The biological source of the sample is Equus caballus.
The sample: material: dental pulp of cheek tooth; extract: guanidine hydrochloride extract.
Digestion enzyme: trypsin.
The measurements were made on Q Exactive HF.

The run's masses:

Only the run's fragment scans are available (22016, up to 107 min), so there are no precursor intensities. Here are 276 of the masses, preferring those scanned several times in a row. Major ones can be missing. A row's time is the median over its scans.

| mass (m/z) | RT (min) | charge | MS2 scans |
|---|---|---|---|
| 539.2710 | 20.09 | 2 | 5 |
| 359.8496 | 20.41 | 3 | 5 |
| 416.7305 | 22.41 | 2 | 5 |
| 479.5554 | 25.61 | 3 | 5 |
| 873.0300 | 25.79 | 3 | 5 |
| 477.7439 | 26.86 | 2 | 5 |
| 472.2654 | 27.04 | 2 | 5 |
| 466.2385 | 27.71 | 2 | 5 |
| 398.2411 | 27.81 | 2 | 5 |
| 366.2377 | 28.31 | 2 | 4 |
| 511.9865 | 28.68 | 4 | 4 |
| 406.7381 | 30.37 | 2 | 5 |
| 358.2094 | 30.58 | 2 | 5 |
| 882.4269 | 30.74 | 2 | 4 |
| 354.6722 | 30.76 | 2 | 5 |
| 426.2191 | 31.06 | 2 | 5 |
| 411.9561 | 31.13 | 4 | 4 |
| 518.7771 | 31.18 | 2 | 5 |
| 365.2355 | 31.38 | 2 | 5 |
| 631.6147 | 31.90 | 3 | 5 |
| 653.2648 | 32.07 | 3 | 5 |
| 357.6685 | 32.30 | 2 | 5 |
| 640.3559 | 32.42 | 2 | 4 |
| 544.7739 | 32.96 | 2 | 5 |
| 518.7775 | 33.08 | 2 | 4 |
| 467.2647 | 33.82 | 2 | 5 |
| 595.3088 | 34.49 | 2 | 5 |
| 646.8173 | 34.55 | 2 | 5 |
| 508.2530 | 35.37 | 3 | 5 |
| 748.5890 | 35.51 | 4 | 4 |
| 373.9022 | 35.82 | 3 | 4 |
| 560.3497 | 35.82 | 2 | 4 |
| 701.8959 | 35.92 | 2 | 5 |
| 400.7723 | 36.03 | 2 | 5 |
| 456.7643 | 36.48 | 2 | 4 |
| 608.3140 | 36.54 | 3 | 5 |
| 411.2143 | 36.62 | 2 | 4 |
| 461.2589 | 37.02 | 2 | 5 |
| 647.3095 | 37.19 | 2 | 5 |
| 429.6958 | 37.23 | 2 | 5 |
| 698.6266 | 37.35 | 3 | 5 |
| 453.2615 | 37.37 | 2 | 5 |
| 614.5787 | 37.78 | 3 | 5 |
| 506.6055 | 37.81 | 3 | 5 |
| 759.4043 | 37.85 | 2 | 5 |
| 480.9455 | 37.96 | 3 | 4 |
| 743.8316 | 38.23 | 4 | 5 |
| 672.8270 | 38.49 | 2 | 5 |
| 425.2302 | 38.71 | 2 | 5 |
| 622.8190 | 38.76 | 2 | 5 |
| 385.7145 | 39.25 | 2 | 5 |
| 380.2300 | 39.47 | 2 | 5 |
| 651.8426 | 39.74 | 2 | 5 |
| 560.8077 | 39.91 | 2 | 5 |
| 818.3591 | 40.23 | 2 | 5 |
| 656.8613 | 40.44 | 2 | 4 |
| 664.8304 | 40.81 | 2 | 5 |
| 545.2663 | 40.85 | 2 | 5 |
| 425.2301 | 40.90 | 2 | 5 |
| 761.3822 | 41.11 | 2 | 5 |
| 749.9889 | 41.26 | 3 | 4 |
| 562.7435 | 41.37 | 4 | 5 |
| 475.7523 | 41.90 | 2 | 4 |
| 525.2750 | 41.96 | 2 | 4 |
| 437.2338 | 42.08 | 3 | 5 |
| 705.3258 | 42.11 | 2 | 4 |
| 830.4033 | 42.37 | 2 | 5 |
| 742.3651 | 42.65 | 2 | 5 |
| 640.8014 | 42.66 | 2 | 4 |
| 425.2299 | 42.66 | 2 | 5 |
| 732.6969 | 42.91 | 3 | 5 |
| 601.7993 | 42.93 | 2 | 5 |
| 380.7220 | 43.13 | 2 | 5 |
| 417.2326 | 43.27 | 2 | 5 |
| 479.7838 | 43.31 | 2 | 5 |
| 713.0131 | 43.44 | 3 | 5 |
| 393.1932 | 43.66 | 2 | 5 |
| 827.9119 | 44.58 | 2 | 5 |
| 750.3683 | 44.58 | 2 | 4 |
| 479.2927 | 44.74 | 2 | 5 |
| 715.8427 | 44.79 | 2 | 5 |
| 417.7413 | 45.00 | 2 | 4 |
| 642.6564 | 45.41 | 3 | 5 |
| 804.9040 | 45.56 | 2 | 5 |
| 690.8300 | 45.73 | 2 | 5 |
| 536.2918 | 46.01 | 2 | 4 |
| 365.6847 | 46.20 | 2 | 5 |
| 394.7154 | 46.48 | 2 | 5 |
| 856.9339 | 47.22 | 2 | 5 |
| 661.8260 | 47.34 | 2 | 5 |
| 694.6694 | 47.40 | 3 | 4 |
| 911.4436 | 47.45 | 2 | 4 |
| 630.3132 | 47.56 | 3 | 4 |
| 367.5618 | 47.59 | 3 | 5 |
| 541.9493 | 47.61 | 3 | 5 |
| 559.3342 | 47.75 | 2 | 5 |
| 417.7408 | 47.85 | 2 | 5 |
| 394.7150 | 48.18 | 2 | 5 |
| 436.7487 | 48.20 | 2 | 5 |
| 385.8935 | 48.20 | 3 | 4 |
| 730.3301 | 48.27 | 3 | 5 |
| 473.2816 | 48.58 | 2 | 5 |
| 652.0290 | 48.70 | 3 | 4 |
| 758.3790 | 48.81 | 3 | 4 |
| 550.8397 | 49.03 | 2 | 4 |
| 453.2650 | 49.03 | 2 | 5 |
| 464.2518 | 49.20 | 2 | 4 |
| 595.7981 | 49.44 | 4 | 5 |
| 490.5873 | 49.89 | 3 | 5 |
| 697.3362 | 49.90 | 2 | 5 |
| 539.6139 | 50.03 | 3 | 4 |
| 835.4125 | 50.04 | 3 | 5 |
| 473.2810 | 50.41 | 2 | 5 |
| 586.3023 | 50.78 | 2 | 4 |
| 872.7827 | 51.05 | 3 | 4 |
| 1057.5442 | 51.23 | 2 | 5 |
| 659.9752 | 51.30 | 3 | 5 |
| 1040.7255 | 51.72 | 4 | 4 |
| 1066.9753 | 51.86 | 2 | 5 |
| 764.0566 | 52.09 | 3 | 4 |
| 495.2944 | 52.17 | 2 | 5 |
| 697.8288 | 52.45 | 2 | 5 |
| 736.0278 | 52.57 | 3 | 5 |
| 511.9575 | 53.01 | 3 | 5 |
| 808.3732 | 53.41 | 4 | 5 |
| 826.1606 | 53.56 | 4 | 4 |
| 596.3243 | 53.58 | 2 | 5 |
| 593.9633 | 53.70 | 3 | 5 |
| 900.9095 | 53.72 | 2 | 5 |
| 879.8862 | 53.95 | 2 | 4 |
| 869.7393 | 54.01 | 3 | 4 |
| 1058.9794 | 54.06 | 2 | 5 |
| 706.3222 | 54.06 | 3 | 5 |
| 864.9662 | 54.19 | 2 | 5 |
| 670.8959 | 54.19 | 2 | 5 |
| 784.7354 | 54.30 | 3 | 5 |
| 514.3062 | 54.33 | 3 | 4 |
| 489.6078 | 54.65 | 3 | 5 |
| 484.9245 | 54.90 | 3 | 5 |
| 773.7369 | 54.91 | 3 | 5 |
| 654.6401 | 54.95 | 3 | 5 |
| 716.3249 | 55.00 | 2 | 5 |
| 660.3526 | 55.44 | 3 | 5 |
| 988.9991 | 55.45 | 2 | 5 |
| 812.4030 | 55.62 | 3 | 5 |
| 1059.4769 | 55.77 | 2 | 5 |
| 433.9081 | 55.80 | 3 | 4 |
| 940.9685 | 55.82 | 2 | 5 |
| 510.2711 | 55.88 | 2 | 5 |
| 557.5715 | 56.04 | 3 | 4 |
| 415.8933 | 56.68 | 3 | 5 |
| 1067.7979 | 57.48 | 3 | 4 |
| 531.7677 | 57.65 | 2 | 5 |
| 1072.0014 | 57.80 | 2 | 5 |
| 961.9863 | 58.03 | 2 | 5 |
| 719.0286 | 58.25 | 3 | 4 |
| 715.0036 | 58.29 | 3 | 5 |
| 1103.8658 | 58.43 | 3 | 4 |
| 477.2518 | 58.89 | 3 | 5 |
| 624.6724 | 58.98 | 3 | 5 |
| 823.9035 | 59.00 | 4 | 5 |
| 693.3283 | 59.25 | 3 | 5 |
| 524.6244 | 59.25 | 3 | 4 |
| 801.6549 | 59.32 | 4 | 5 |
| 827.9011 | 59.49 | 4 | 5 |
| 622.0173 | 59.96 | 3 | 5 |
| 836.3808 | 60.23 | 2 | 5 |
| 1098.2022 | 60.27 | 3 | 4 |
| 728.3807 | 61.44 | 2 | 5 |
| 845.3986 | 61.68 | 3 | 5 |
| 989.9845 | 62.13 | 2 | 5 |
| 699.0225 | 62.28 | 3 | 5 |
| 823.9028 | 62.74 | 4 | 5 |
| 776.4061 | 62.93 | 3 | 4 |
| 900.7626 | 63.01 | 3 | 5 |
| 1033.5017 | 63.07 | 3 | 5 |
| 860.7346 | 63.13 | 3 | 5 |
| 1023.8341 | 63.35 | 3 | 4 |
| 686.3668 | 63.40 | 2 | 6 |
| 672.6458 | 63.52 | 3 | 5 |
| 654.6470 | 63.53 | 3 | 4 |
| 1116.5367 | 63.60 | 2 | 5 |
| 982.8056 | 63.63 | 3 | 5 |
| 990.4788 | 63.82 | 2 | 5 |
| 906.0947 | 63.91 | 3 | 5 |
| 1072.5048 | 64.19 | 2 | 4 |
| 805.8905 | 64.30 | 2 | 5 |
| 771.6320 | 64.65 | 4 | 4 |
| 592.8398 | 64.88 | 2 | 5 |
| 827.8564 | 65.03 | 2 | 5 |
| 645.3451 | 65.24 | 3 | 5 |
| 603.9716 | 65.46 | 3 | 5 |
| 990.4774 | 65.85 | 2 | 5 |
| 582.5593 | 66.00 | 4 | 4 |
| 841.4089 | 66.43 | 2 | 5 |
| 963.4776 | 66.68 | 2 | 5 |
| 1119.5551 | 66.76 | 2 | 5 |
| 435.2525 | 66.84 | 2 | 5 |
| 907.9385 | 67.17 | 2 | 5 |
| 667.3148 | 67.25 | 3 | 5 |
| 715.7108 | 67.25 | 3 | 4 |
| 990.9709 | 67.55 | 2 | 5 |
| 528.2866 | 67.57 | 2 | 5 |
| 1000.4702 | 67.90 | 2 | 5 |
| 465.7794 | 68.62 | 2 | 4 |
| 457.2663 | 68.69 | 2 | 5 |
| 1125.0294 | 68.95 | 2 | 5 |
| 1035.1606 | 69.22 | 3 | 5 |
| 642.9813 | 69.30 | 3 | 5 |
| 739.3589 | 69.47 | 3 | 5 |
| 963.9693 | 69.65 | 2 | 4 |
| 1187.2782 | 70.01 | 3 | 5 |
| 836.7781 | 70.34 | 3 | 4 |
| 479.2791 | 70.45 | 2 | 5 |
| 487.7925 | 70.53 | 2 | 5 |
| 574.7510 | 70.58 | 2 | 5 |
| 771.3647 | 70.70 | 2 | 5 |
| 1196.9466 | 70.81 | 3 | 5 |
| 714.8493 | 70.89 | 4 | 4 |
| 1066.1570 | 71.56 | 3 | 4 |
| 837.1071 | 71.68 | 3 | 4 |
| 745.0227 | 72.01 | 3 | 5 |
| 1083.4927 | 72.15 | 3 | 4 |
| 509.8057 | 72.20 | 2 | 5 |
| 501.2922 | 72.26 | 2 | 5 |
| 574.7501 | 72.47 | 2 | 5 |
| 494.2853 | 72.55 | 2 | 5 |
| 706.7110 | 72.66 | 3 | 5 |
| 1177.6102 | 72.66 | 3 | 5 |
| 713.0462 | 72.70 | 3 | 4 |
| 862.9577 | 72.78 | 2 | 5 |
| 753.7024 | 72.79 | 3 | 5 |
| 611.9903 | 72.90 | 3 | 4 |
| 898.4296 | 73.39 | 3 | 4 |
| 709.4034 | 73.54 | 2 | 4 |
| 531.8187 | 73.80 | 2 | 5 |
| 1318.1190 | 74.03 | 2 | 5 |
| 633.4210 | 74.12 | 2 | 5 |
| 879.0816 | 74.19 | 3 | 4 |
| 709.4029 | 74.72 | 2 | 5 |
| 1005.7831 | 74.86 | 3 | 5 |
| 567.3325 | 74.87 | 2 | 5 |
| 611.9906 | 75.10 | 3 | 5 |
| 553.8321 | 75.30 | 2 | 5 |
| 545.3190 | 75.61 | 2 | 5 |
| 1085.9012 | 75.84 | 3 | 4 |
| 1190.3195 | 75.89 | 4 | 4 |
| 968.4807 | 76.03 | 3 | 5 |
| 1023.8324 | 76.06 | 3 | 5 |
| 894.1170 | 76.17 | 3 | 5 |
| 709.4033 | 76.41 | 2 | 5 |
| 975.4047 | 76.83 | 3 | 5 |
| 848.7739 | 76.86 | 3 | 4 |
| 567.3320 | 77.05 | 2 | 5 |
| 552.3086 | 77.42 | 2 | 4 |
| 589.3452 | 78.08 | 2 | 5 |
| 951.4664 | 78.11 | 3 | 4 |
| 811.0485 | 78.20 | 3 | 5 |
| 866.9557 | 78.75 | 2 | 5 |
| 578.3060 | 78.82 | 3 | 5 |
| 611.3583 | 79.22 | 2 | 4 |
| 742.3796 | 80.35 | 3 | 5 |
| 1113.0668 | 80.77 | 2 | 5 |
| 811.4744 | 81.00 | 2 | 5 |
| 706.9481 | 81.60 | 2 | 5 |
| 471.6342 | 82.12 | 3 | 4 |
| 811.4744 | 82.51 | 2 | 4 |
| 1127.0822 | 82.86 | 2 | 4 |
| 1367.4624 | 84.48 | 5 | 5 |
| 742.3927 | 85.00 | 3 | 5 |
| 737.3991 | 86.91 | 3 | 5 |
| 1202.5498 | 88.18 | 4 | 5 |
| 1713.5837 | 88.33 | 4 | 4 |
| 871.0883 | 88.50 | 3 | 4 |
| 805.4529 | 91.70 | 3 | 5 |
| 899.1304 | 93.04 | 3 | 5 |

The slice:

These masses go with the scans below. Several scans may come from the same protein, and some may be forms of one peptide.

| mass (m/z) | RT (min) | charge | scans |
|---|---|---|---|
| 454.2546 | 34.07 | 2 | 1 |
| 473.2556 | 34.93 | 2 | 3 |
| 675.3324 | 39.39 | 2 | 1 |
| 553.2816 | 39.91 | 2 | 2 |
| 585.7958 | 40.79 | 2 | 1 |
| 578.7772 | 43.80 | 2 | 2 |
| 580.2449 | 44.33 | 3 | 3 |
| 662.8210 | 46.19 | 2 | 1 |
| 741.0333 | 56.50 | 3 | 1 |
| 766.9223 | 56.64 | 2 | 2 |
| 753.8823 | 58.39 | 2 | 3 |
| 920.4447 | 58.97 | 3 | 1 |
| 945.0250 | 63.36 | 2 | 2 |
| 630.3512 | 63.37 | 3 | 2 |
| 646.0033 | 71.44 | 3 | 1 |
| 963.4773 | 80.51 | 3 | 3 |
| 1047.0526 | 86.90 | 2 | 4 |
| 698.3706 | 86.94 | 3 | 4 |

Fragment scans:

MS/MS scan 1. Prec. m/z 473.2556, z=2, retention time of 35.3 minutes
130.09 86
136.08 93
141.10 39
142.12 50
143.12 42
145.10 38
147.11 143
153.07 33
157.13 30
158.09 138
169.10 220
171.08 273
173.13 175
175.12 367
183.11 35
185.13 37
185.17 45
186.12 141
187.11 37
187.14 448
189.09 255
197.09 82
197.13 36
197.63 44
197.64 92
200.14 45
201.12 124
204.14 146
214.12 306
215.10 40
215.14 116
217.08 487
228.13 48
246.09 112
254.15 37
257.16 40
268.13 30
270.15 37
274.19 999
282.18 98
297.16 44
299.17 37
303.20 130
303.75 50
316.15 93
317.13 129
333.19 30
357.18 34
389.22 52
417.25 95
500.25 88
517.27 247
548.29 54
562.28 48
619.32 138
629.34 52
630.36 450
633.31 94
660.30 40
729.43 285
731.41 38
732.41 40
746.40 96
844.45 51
Candidate: TDVLQDVR
Probability: 0.99
Other possibilities: none found
Identified fragments: y2+ 274.19, b2+ 217.08, y5+ 630.36, y1+ 175.12, y6+ 729.43, a2+ 189.09, y4+ 517.27, y1-NH3+ 158.09, b3+ 316.15, y4-NH3+ 500.25, y3+ 389.22, y7+ 844.45, internal DV 215.10, y2-NH3+ 257.16, internal DV-CO 187.11, internal LQD 357.18
Probably co-isolated: VNLAMNVGK/2 at m/z 473.27, with y1+ 147.11, y2+ 204.14, b2+ 214.12, y3+ 303.20, y4+ 417.25, y5+ 548.29, y6+ 619.32, y7+ 732.41

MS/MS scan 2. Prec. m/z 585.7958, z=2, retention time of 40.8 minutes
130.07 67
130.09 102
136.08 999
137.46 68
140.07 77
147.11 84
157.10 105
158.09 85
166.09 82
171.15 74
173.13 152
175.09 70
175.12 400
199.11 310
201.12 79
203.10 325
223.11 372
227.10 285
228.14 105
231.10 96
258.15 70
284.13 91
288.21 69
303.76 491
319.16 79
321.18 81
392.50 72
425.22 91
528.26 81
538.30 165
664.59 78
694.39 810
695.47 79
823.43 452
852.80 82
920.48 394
Candidate: YSPEGVLYSR
Probability: 0.99
Other possibilities: none found
Identified fragments: imm(Y) 136.08, y6+ 694.39, y7+ 823.43, y1+ 175.12, y8+ 920.48, a2+ 223.11, internal PE-CO 199.11, internal PE 227.10, y4+ 538.30, internal GV 157.10, y3+ 425.22, internal PEG 284.13, y1-NH3+ 158.09

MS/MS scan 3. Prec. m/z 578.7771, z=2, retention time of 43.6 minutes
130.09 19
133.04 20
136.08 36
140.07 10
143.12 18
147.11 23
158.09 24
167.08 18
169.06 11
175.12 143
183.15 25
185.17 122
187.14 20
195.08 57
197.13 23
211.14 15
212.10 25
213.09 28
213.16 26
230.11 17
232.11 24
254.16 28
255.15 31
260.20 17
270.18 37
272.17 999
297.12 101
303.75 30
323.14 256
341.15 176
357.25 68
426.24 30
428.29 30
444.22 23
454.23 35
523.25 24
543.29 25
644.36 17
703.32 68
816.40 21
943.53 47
Candidate: (-17.03)-QTQIC(+57.02)VGDPR
Probability: 0.99
Other possibilities: none found
Identified fragments: y2+ 272.17, b3-H2O+ 323.14, b3+ 341.15, y1+ 175.12, y6+ 703.32, b2-H2O+ 195.08, b4+ 454.23, y2-NH3+ 255.15, a4+ 426.24, b2+ 213.09, y2-H2O+ 254.16, internal TQ-H2O 212.10, y5+ 543.29, y1-NH3+ 158.09, y4+ 444.22, y7+ 816.40, imm(C(cam)) 133.04, internal TQ 230.11

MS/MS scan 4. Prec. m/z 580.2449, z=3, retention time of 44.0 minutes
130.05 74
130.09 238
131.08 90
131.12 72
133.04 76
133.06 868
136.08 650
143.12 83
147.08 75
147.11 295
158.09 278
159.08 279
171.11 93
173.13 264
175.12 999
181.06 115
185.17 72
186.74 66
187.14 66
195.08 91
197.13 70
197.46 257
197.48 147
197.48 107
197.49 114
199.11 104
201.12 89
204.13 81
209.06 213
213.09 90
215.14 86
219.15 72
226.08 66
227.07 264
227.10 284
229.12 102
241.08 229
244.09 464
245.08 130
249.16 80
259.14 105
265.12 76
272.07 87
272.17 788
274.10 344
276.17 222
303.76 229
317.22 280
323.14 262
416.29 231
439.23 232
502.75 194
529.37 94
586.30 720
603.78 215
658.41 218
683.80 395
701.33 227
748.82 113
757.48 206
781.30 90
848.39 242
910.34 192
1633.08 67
Candidate: DQEC(+57.02)SDRFDFYTR
Probability: 0.99
Other possibilities: none found
Identified fragments: y1+ 175.12, y4+ 586.30, imm(Y) 136.08, b2+ 244.09, y10++ 683.80, y1-NH3+ 158.09, b2-NH3+ 227.07, y6+ 848.39, y3+ 439.23, y5+ 701.33, y2+ 276.17, y9++ 603.78, y7++ 502.75, y2-NH3+ 259.14, imm(C(cam)) 133.04, b2-H2O+ 226.08

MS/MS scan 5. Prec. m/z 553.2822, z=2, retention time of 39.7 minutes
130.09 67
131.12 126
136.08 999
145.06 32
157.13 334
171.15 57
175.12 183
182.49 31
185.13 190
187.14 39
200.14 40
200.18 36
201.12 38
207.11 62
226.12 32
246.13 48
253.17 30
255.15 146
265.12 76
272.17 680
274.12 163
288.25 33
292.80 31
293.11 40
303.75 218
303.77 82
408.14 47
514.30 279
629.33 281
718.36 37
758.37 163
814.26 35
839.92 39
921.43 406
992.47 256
Candidate: IAYEDIEPR
Probability: 0.99
Other possibilities: none found
Identified fragments: imm(Y) 136.08, y2+ 272.17, y7+ 921.43, a2+ 157.13, y5+ 629.33, y4+ 514.30, y8+ 992.47, b2+ 185.13, y1+ 175.12, y6+ 758.37, y2-NH3+ 255.15, internal YE-CO 265.12, internal YED 408.14, internal YE 293.11

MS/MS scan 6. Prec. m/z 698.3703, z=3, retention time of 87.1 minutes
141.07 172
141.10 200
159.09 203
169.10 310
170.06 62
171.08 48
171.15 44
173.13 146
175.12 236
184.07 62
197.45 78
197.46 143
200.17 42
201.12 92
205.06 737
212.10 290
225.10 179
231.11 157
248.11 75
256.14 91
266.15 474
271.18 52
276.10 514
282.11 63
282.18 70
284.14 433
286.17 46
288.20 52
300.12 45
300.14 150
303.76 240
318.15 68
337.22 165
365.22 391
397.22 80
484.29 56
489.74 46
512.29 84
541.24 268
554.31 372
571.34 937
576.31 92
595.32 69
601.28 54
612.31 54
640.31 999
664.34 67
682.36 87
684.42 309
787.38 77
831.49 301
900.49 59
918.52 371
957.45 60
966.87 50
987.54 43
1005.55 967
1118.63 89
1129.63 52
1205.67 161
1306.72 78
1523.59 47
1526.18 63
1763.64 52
Candidate: M(+15.99)GAPPAVFTSISSFLPWIR
Probability: 0.99
Other possibilities: none found
Identified fragments: b7+ 640.31, y8+ 1005.55, y4+ 571.34, b2+ 205.06, b3+ 276.10, internal APP 266.15, internal PW 284.14, internal PPAV 365.22, y4-NH3+ 554.31, y7+ 918.52, internal AP 169.10, y5+ 684.42, y6+ 831.49, b3-CH4SO+ 212.10, b6+ 541.24, y1+ 175.12, imm(W) 159.09, internal AP-CO 141.10, b2-CH4SO+ 141.07, y10+ 1205.67, internal SI-CO 173.13, b7-CH4SO+ 576.31, internal SI 201.12, internal PW-CO 256.14, y9+ 1118.63, internal PPAVF 512.29, internal LPW 397.22, y11+ 1306.72, b8+ 787.38, a3+ 248.11, b10-H2O+ 957.45, a7+ 612.31, y2+ 288.20, y2-NH3+ 271.18, y4++ 286.17, y8-H2O+ 987.54

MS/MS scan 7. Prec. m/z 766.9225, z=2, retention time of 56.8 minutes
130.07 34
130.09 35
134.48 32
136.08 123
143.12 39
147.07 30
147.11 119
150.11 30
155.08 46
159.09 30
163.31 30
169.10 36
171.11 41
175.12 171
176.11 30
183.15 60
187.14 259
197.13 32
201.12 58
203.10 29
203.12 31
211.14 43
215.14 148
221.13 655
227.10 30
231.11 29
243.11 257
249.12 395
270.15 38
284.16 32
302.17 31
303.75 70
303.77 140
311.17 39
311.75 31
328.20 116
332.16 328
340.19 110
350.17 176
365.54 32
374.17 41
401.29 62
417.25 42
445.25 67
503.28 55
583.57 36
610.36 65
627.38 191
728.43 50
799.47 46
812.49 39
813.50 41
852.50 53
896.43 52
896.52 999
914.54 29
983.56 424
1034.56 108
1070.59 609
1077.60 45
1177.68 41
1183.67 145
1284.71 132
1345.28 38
Candidate: TFTLSSPATPELIR
Probability: 0.99
Other possibilities: none found
Identified fragments: y8+ 896.52, a2+ 221.13, y10+ 1070.59, y9+ 983.56, b2+ 249.12, b3-H2O+ 332.16, internal TL-CO 187.14, y5+ 627.38, b3+ 350.17, y1+ 175.12, internal TL 215.14, y11+ 1183.67, y12+ 1284.71, internal PEL 340.19, b4-H2O+ 445.25, y5-NH3+ 610.36, y3+ 401.29, internal LS 201.12, y6+ 728.43, y7+ 799.47, internal PAT 270.15, internal PA 169.10, internal TL-H2O 197.13, internal TLS-H2O 284.16, internal TLS 302.17, internal PE 227.10, b2-H2O+ 231.11

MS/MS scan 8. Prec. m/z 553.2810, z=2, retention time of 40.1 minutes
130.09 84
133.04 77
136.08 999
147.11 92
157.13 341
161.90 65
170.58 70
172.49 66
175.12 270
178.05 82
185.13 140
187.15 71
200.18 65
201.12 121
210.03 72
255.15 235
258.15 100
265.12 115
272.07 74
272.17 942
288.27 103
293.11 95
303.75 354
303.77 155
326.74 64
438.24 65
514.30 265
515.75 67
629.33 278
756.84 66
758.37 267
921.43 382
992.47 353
The same precursor as scan 5 and at about the same time. Recurring here: that scan's b2+, y1+, y2+, y4+, y5+, y6+, y7+ and y8+.
Candidate: IAYEDIEPR
Probability: 0.99
Other possibilities: none found
Identified fragments: imm(Y) 136.08, y2+ 272.17, y7+ 921.43, y8+ 992.47, a2+ 157.13, y5+ 629.33, y1+ 175.12, y6+ 758.37, y4+ 514.30, y2-NH3+ 255.15, b2+ 185.13, internal YE-CO 265.12, internal YE 293.11

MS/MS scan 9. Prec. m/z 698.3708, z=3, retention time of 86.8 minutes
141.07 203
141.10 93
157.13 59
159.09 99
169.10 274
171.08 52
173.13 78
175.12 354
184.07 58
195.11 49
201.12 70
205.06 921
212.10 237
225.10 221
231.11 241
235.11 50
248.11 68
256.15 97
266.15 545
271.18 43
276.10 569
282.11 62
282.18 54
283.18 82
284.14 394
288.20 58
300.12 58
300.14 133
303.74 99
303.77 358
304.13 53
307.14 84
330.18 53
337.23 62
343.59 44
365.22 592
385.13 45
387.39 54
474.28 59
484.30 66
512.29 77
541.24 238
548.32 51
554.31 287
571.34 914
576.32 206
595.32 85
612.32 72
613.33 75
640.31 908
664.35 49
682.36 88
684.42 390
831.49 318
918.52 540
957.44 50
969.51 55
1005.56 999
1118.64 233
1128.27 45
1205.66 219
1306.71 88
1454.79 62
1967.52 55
The same precursor as scan 6 and at about the same time. Recurring here: that scan's y4+, y5+, y6+, y7+, y8+, y9+, y10+ and y11+.
Candidate: M(+15.99)GAPPAVFTSISSFLPWIR
Probability: 0.99
Other possibilities: none found
Identified fragments: y8+ 1005.56, b2+ 205.06, y4+ 571.34, b7+ 640.31, internal PPAV 365.22, b3+ 276.10, internal APP 266.15, y7+ 918.52, internal PW 284.14, y5+ 684.42, y1+ 175.12, y6+ 831.49, y4-NH3+ 554.31, internal AP 169.10, b6+ 541.24, b3-CH4SO+ 212.10, y9+ 1118.64, y10+ 1205.66, b7-CH4SO+ 576.32, b2-CH4SO+ 141.07, imm(W) 159.09, internal PW-CO 256.15, internal AP-CO 141.10, y11+ 1306.71, internal SI-CO 173.13, internal PPAVF 512.29, a7+ 612.32, internal SI 201.12, a3+ 248.11, y3+ 474.28, y2+ 288.20, internal SF 235.11, internal PP 195.11, y2-NH3+ 271.18

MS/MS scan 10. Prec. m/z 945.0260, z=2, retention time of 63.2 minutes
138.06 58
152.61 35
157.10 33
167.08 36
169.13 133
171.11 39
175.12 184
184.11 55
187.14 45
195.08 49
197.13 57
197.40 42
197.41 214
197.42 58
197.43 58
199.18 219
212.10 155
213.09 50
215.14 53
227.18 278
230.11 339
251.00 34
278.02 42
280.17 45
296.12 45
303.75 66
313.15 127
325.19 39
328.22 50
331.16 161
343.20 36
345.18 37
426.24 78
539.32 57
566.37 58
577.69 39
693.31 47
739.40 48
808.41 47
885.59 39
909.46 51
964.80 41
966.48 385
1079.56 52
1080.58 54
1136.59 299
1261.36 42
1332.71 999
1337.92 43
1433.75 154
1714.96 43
Candidate: LLTQTPVGLGTC(+57.02)GGFLVR
Probability: 0.99
Other possibilities: none found
Identified fragments: y13+ 1332.71, y9+ 966.48, internal TQ 230.11, y11+ 1136.59, b2+ 227.18, a2+ 199.18, y1+ 175.12, internal TQT 331.16, internal TQ-H2O 212.10, y14+ 1433.75, internal PV-CO 169.13, internal TQT-H2O 313.15, internal QTPV 426.24, b5-H2O+ 539.32, internal PV 197.13, internal LT 215.14, y10+ 1079.56, y8+ 909.46, b3+ 328.22, y7+ 808.41, internal LT-CO 187.14, internal LTQ-H2O 325.19, internal GL 171.11, internal LTQ 343.20, internal VG 157.10

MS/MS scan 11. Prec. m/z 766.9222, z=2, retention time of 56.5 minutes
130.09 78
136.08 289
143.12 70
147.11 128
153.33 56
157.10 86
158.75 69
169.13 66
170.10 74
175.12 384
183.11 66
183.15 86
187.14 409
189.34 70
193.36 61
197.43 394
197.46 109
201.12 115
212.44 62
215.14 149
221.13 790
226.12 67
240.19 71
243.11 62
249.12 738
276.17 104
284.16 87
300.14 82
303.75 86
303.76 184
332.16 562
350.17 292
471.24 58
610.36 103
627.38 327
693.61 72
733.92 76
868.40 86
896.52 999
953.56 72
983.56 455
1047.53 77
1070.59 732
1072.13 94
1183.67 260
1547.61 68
Same precursor as scan 7 and at about the same time. The peaks in common include scan 7's b2+, b3+, y1+, y5+, y8+, y9+, y10+ and y11+.
Candidate: TFTLSSPATPELIR
Probability: 0.99
Other possibilities: none found
Identified fragments: y8+ 896.52, a2+ 221.13, b2+ 249.12, y10+ 1070.59, b3-H2O+ 332.16, y9+ 983.56, internal TL-CO 187.14, y1+ 175.12, y5+ 627.38, b3+ 350.17, y11+ 1183.67, internal TL 215.14, internal LS 201.12, y5-NH3+ 610.36, internal LS-H2O 183.11

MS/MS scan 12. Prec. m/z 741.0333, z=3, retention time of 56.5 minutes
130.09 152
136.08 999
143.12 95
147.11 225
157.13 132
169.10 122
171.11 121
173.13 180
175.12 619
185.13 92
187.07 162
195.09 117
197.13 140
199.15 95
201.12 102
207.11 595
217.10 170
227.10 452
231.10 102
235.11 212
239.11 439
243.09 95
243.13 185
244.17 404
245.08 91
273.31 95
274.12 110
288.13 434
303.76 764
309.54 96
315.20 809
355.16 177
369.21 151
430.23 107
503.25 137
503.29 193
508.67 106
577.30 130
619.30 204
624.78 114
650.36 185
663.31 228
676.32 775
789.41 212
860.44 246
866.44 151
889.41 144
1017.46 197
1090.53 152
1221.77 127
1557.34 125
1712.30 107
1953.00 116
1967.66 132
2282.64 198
Candidate: THPEPTPEQITEALGGNLC(+57.02)R picked at isotope +1
Probability: 0.99
Other possibilities: none found
Identified fragments: y6+ 676.32, y1+ 175.12, b2+ 239.11, y8+ 860.44, b6+ 663.31, y7+ 789.41, y5+ 619.30, b9+ 1017.46, internal PEQ 355.16, y10+ 1090.53, b8+ 889.41

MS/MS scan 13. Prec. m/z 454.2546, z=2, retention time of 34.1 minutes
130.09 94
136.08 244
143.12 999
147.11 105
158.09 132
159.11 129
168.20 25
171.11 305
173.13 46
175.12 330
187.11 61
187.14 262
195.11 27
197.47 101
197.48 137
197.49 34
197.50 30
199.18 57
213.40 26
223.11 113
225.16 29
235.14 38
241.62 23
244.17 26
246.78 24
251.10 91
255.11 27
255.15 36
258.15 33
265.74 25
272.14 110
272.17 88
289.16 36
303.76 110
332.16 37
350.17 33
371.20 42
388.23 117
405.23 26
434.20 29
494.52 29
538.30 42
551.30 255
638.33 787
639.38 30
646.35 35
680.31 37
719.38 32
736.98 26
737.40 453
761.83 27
Candidate: GIVSYVNR
Probability: 0.99
Other possibilities: none found
Identified fragments: a2+ 143.12, y5+ 638.33, y6+ 737.40, y1+ 175.12, b2+ 171.11, y4+ 551.30, imm(Y) 136.08, y1-NH3+ 158.09, internal VS-CO 159.11, y3+ 388.23, internal SY-CO 223.11, y2-NH3+ 272.14, internal SY 251.10, internal VS 187.11, y3-NH3+ 371.20, internal VSY-H2O 332.16, y2+ 289.16, internal VSY 350.17, y6-H2O+ 719.38

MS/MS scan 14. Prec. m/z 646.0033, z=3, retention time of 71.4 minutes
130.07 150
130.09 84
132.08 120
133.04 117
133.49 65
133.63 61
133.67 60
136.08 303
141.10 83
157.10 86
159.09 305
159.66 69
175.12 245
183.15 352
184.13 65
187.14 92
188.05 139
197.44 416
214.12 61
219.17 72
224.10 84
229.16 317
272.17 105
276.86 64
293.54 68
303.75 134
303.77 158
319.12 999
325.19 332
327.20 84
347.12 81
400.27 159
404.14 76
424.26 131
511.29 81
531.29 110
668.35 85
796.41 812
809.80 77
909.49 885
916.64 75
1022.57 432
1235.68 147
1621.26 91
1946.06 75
Candidate: C(+57.02)WGSPINVILGAHNIER
Probability: 0.99
Other possibilities: none found
Identified fragments: a2+ 319.12, y8+ 909.49, y7+ 796.41, y9+ 1022.57, internal PIN 325.19, imm(W) 159.09, y1+ 175.12, y11+ 1235.68, internal PINV 424.26, a1+ 133.04, y4+ 531.29, y5+ 668.35, internal INV 327.20, b2+ 347.12, b3+ 404.14, internal NV 214.12

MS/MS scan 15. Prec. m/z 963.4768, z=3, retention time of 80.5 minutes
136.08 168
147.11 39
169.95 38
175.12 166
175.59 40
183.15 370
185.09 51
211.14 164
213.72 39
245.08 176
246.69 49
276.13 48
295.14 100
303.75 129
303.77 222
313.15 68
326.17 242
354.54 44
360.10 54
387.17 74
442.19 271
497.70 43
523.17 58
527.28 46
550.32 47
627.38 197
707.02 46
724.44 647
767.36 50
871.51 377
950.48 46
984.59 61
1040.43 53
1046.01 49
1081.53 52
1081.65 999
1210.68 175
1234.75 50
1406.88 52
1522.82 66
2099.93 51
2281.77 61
Candidate: LYDEDEFQPLDPSQEPIFPPELIR picked at isotope +1
Probability: 0.90
Other possibilities: none found
Identified fragments: y9+ 1081.65, y6+ 724.44, y7+ 871.51, internal PL-CO 183.15, internal PSQE 442.19, internal PLD 326.17, y5+ 627.38, internal DE 245.08, y10+ 1210.68, imm(Y) 136.08, y1+ 175.12, internal PL 211.14, internal PSQ-H2O 295.14, internal PSQ 313.15, y13+ 1522.82, y8+ 984.59, internal YDED 523.17, internal DED 360.10, b8+ 1040.43, internal PS 185.09, internal FQ 276.13, internal PPELI 550.32

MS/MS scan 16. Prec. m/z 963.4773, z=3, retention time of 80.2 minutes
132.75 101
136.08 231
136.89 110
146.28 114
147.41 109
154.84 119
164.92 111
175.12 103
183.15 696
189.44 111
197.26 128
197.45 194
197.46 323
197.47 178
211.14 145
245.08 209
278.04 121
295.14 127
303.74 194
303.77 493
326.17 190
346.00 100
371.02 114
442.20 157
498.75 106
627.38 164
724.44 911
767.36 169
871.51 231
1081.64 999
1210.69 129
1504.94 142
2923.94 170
Candidate: LYDEDEFQPLDPSQEPIFPPELIR picked at isotope +1
Probability: 0.90
Other possibilities: none found
Identified fragments: y9+ 1081.64, y6+ 724.44, imm(Y) 136.08, y7+ 871.51, internal PLD 326.17, y5+ 627.38, internal PSQE 442.20, y10+ 1210.69, y1+ 175.12

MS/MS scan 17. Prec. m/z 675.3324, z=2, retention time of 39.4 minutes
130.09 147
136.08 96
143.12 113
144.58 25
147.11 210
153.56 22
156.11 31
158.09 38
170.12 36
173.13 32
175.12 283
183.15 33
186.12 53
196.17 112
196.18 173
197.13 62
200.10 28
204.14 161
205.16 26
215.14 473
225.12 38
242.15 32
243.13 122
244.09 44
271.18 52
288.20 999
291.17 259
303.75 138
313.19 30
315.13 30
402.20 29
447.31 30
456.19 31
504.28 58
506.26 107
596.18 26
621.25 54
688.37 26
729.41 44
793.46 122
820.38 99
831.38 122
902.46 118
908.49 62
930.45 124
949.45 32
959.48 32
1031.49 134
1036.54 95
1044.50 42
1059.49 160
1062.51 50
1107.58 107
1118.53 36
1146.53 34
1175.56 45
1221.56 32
Candidate: C(+39.99)TGYRPIVESGK
Probability: 0.60
Other possibilities: none found
Identified fragments: y3+ 291.17, y1+ 147.11, y2+ 204.14, b9+ 1059.49, y1-NH3+ 130.09, a9+ 1031.49, b8+ 930.45, b7+ 831.38, a8+ 902.46, imm(Y) 136.08, b5+ 621.25, y2-H2O+ 186.12, y7+ 729.41, a10+ 1118.53, b10+ 1146.53, y4-H2O+ 402.20

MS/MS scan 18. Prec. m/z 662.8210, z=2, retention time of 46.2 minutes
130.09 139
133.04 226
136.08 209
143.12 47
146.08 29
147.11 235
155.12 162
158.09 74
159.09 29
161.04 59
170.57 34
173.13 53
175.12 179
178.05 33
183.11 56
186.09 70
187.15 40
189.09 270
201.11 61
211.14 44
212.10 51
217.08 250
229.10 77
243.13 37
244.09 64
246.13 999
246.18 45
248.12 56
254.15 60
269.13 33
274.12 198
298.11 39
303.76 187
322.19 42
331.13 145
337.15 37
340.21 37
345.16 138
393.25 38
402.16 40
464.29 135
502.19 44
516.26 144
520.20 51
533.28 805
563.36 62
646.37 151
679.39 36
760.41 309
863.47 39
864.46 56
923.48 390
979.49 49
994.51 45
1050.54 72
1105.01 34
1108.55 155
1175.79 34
Candidate: SENAYNIPNFR
Probability: 0.99
Other possibilities: none found
Identified fragments: y4+ 533.28, y7+ 923.48, y6+ 760.41, a2+ 189.09, b2+ 217.08, imm(Y) 136.08, y1+ 175.12, y9+ 1108.55, y5+ 646.37, b3+ 331.13, y4-NH3+ 516.26, y1-NH3+ 158.09, internal NA 186.09, internal EN 244.09, internal PN 212.10, y8+ 994.51, internal IP 211.14, y2+ 322.19, b4+ 402.16
Probably co-isolated: C(+57.02)LADGAGDVAFVK/2 at m/z 661.83, with y1+ 147.11, y2+ 246.18, b2+ 274.12, b3+ 345.16, y3+ 393.25, y4+ 464.29, y5+ 563.36, y9+ 863.47

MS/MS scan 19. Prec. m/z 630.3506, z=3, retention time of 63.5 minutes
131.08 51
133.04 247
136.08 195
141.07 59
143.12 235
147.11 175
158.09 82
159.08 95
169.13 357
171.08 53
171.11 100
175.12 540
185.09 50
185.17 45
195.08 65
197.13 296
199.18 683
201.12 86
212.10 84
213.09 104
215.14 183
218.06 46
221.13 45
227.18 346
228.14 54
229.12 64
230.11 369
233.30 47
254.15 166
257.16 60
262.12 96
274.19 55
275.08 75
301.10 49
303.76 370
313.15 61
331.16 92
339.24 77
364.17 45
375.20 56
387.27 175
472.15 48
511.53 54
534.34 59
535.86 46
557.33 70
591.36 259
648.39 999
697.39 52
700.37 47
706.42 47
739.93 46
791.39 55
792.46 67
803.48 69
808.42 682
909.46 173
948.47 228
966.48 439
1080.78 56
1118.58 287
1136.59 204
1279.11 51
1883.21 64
The same neutral mass as scan 10, in a different charge state and at about the same time. Recurring here: that scan's b2+, y1+, y7+, y8+, y9+ and y11+.
Candidate: LLTQTPVGLGTC(+57.02)GGFLVR
Probability: 0.99
Other possibilities: none found
Identified fragments: y6+ 648.39, a2+ 199.18, y7+ 808.42, y1+ 175.12, y9+ 966.48, internal TQ 230.11, internal PV-CO 169.13, b2+ 227.18, internal PV 197.13, y11-H2O+ 1118.58, y5+ 591.36, imm(C(cam)) 133.04, internal GL-CO 143.12, y9-H2O+ 948.47, y11+ 1136.59, internal LT 215.14, y3+ 387.27, y8+ 909.46, internal PVG 254.15, internal GL 171.11, internal GGF 262.12, internal GT 159.08, internal TQT 331.16, internal TQ-H2O 212.10, y1-NH3+ 158.09, internal C(+57.02)GG 275.08, b5+ 557.33, b8-H2O+ 792.46, internal TQT-H2O 313.15, y2-NH3+ 257.16, internal GT-H2O 141.07, y4+ 534.34, internal GGFL 375.20, y2+ 274.19, y7-NH3+ 791.39, internal GLG 228.14, internal GT-CO 131.08, internal C(+57.02)G 218.06

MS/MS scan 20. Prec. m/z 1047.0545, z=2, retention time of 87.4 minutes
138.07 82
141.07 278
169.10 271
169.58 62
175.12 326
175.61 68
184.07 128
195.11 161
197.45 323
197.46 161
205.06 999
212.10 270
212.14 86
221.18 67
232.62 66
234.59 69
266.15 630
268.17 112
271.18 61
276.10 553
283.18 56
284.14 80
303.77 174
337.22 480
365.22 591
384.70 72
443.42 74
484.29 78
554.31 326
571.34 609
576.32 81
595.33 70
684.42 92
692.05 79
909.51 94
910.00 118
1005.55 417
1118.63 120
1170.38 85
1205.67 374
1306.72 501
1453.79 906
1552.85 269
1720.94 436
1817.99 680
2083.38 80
Same neutral mass as scan 9, in a different charge state. The peaks in common include that scan's b3+, y1+, y4+, y5+, y8+, y9+, y10+ and y11+.
Candidate: M(+15.99)GAPPAVFTSISSFLPWIR
Probability: 0.99
Other possibilities: none found
Identified fragments: b2+ 205.06, y12+ 1453.79, y16+ 1817.99, internal APP 266.15, y4+ 571.34, internal PPAV 365.22, b3+ 276.10, y11+ 1306.72, y15+ 1720.94, y8+ 1005.55, y10+ 1205.67, y1+ 175.12, y4-NH3+ 554.31, b2-CH4SO+ 141.07, internal AP 169.10, b3-CH4SO+ 212.10, y13+ 1552.85, internal PP 195.11, y9+ 1118.63, internal PAV 268.17, y16++ 909.51, y5+ 684.42, internal PW 284.14, y2-NH3+ 271.18

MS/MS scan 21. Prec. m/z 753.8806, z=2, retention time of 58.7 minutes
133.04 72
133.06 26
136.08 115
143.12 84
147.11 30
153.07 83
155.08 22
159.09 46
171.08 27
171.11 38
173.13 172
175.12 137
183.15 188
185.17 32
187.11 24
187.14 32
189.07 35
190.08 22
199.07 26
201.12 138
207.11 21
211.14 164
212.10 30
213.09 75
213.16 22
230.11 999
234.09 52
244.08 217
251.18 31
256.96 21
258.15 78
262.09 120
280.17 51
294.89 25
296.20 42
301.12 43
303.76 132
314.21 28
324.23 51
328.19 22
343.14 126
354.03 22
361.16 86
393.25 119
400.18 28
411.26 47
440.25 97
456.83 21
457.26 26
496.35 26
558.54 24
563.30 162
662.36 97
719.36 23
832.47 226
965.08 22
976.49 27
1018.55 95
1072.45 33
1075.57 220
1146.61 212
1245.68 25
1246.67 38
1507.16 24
Candidate: C(+57.02)TVAGWGLVGPYAR
Probability: 0.99
Other possibilities: none found
Identified fragments: y8+ 832.47, y10+ 1075.57, b2-H2O+ 244.08, y11+ 1146.61, y5+ 563.30, y1+ 175.12, b3-H2O+ 343.14, b2+ 262.09, imm(Y) 136.08, y6+ 662.36, y9+ 1018.55, b3+ 361.16, a1+ 133.04, a2+ 234.09, imm(W) 159.09, y12+ 1245.68

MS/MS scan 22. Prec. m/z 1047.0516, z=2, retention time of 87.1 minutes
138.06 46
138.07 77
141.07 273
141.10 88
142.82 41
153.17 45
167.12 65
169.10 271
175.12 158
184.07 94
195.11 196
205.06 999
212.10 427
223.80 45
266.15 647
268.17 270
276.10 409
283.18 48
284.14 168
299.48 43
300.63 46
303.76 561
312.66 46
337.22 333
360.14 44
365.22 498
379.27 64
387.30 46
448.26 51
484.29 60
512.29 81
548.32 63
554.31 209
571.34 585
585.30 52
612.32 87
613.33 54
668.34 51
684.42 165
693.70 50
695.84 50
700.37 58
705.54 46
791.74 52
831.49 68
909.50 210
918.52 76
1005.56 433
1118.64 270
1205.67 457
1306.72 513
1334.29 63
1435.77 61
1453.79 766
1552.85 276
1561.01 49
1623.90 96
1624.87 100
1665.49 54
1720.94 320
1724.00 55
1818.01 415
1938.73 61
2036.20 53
The same neutral mass as scan 6, in a different charge state and at about the same time. Shared peaks include that scan's y4+, y5+, y6+, y7+, y8+, y9+, y10+ and y11+.
Candidate: M(+15.99)GAPPAVFTSISSFLPWIR
Probability: 0.99
Other possibilities: none found
Identified fragments: b2+ 205.06, y12+ 1453.79, internal APP 266.15, y4+ 571.34, y11+ 1306.72, internal PPAV 365.22, y10+ 1205.67, y8+ 1005.56, b3-CH4SO+ 212.10, y16+ 1818.01, b3+ 276.10, y15+ 1720.94, y13+ 1552.85, b2-CH4SO+ 141.07, internal AP 169.10, internal PAV 268.17, y9+ 1118.64, y16++ 909.50, y4-NH3+ 554.31, internal PP 195.11, internal PW 284.14, y5+ 684.42, y1+ 175.12, y14+ 1623.90, internal AP-CO 141.10, internal PPAVF 512.29, y7+ 918.52, y6+ 831.49, internal PP-CO 167.12, y12-H2O+ 1435.77

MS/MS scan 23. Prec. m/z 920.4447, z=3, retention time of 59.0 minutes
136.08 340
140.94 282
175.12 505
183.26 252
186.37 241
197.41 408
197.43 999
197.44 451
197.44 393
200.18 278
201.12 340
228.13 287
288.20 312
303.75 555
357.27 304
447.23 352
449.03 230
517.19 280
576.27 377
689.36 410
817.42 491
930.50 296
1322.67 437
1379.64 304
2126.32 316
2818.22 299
Candidate: HPEYDQQTNLNDIM(+15.99)LLQLENSAR picked at isotope +1
Probability: 0.70
Other possibilities: HP(+15.99)EYDQQTNLNDIMLLQLENSAR picked at isotope +1 - 0.10
Identified fragments, taking the likeliest candidate: y1+ 175.12, y7+ 817.42, y6+ 689.36, y5+ 576.27, y4+ 447.23, imm(Y) 136.08, y8+ 930.50

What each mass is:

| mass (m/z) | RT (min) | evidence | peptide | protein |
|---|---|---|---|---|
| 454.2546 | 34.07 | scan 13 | GIVSYVNR | CTSG |
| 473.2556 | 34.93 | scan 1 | TDVLQDVR | CTSG |
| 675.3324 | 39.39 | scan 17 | C(+39.99)TGYRPIVESGK (uncertain) | aldehyde oxidase (A0A3Q2HAI9), if the peptide is right |
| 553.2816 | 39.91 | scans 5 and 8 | IAYEDIEPR | aldehyde oxidase (A0A3Q2HAI9) |
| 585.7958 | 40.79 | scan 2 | YSPEGVLYSR | aldehyde oxidase (A0A3Q2HAI9) |
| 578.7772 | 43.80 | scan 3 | (-17.03)-QTQIC(+57.02)VGDPR | CTSG |
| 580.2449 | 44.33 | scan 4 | DQEC(+57.02)SDRFDFYTR | CTSG |
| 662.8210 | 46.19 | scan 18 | SENAYNIPNFR | aldehyde oxidase (A0A3Q2HAI9) |
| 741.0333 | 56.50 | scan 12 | THPEPTPEQITEALGGNLC(+57.02)R picked at isotope +1 | aldehyde oxidase (A0A3Q2HAI9) |
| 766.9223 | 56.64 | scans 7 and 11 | TFTLSSPATPELIR | aldehyde oxidase (A0A3Q2HAI9) |
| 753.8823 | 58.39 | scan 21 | C(+57.02)TVAGWGLVGPYAR | CTSG |
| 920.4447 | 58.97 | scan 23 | HPEYDQQTNLNDIM(+15.99)LLQLENSAR picked at isotope +1 (uncertain) | CTSG, if the peptide is right |
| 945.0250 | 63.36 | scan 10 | LLTQTPVGLGTC(+57.02)GGFLVR | CTSG |
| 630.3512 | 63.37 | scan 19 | LLTQTPVGLGTC(+57.02)GGFLVR | CTSG |
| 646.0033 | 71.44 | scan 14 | C(+57.02)WGSPINVILGAHNIER | CTSG |
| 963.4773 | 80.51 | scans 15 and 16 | LYDEDEFQPLDPSQEPIFPPELIR picked at isotope +1 | aldehyde oxidase (A0A3Q2HAI9) |
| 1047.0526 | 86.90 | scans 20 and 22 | M(+15.99)GAPPAVFTSISSFLPWIR | CTSG |
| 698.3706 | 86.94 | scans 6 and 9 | M(+15.99)GAPPAVFTSISSFLPWIR | CTSG |

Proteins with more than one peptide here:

- Scans 1, 3, 4, 6, 9, 10, 13, 14, 19, 20, 21 and 22: 8 peptides of Cathepsin G (CTSG, A0A5F5PKL6). These scans cover residues 38-55, 65-81, 142-163, 169-191 and 213-239 of its 256 residues. Scan 23 may belong here too.
- Scans 2, 5, 7, 8, 11, 12, 15, 16 and 18: 6 peptides of aldehyde oxidase (A0A3Q2HAI9). These scans cover residues 133-152, 201-224, 691-699, 873-883, 1202-1211 and 1278-1291 of its 1318 residues. Scan 17 may belong here too.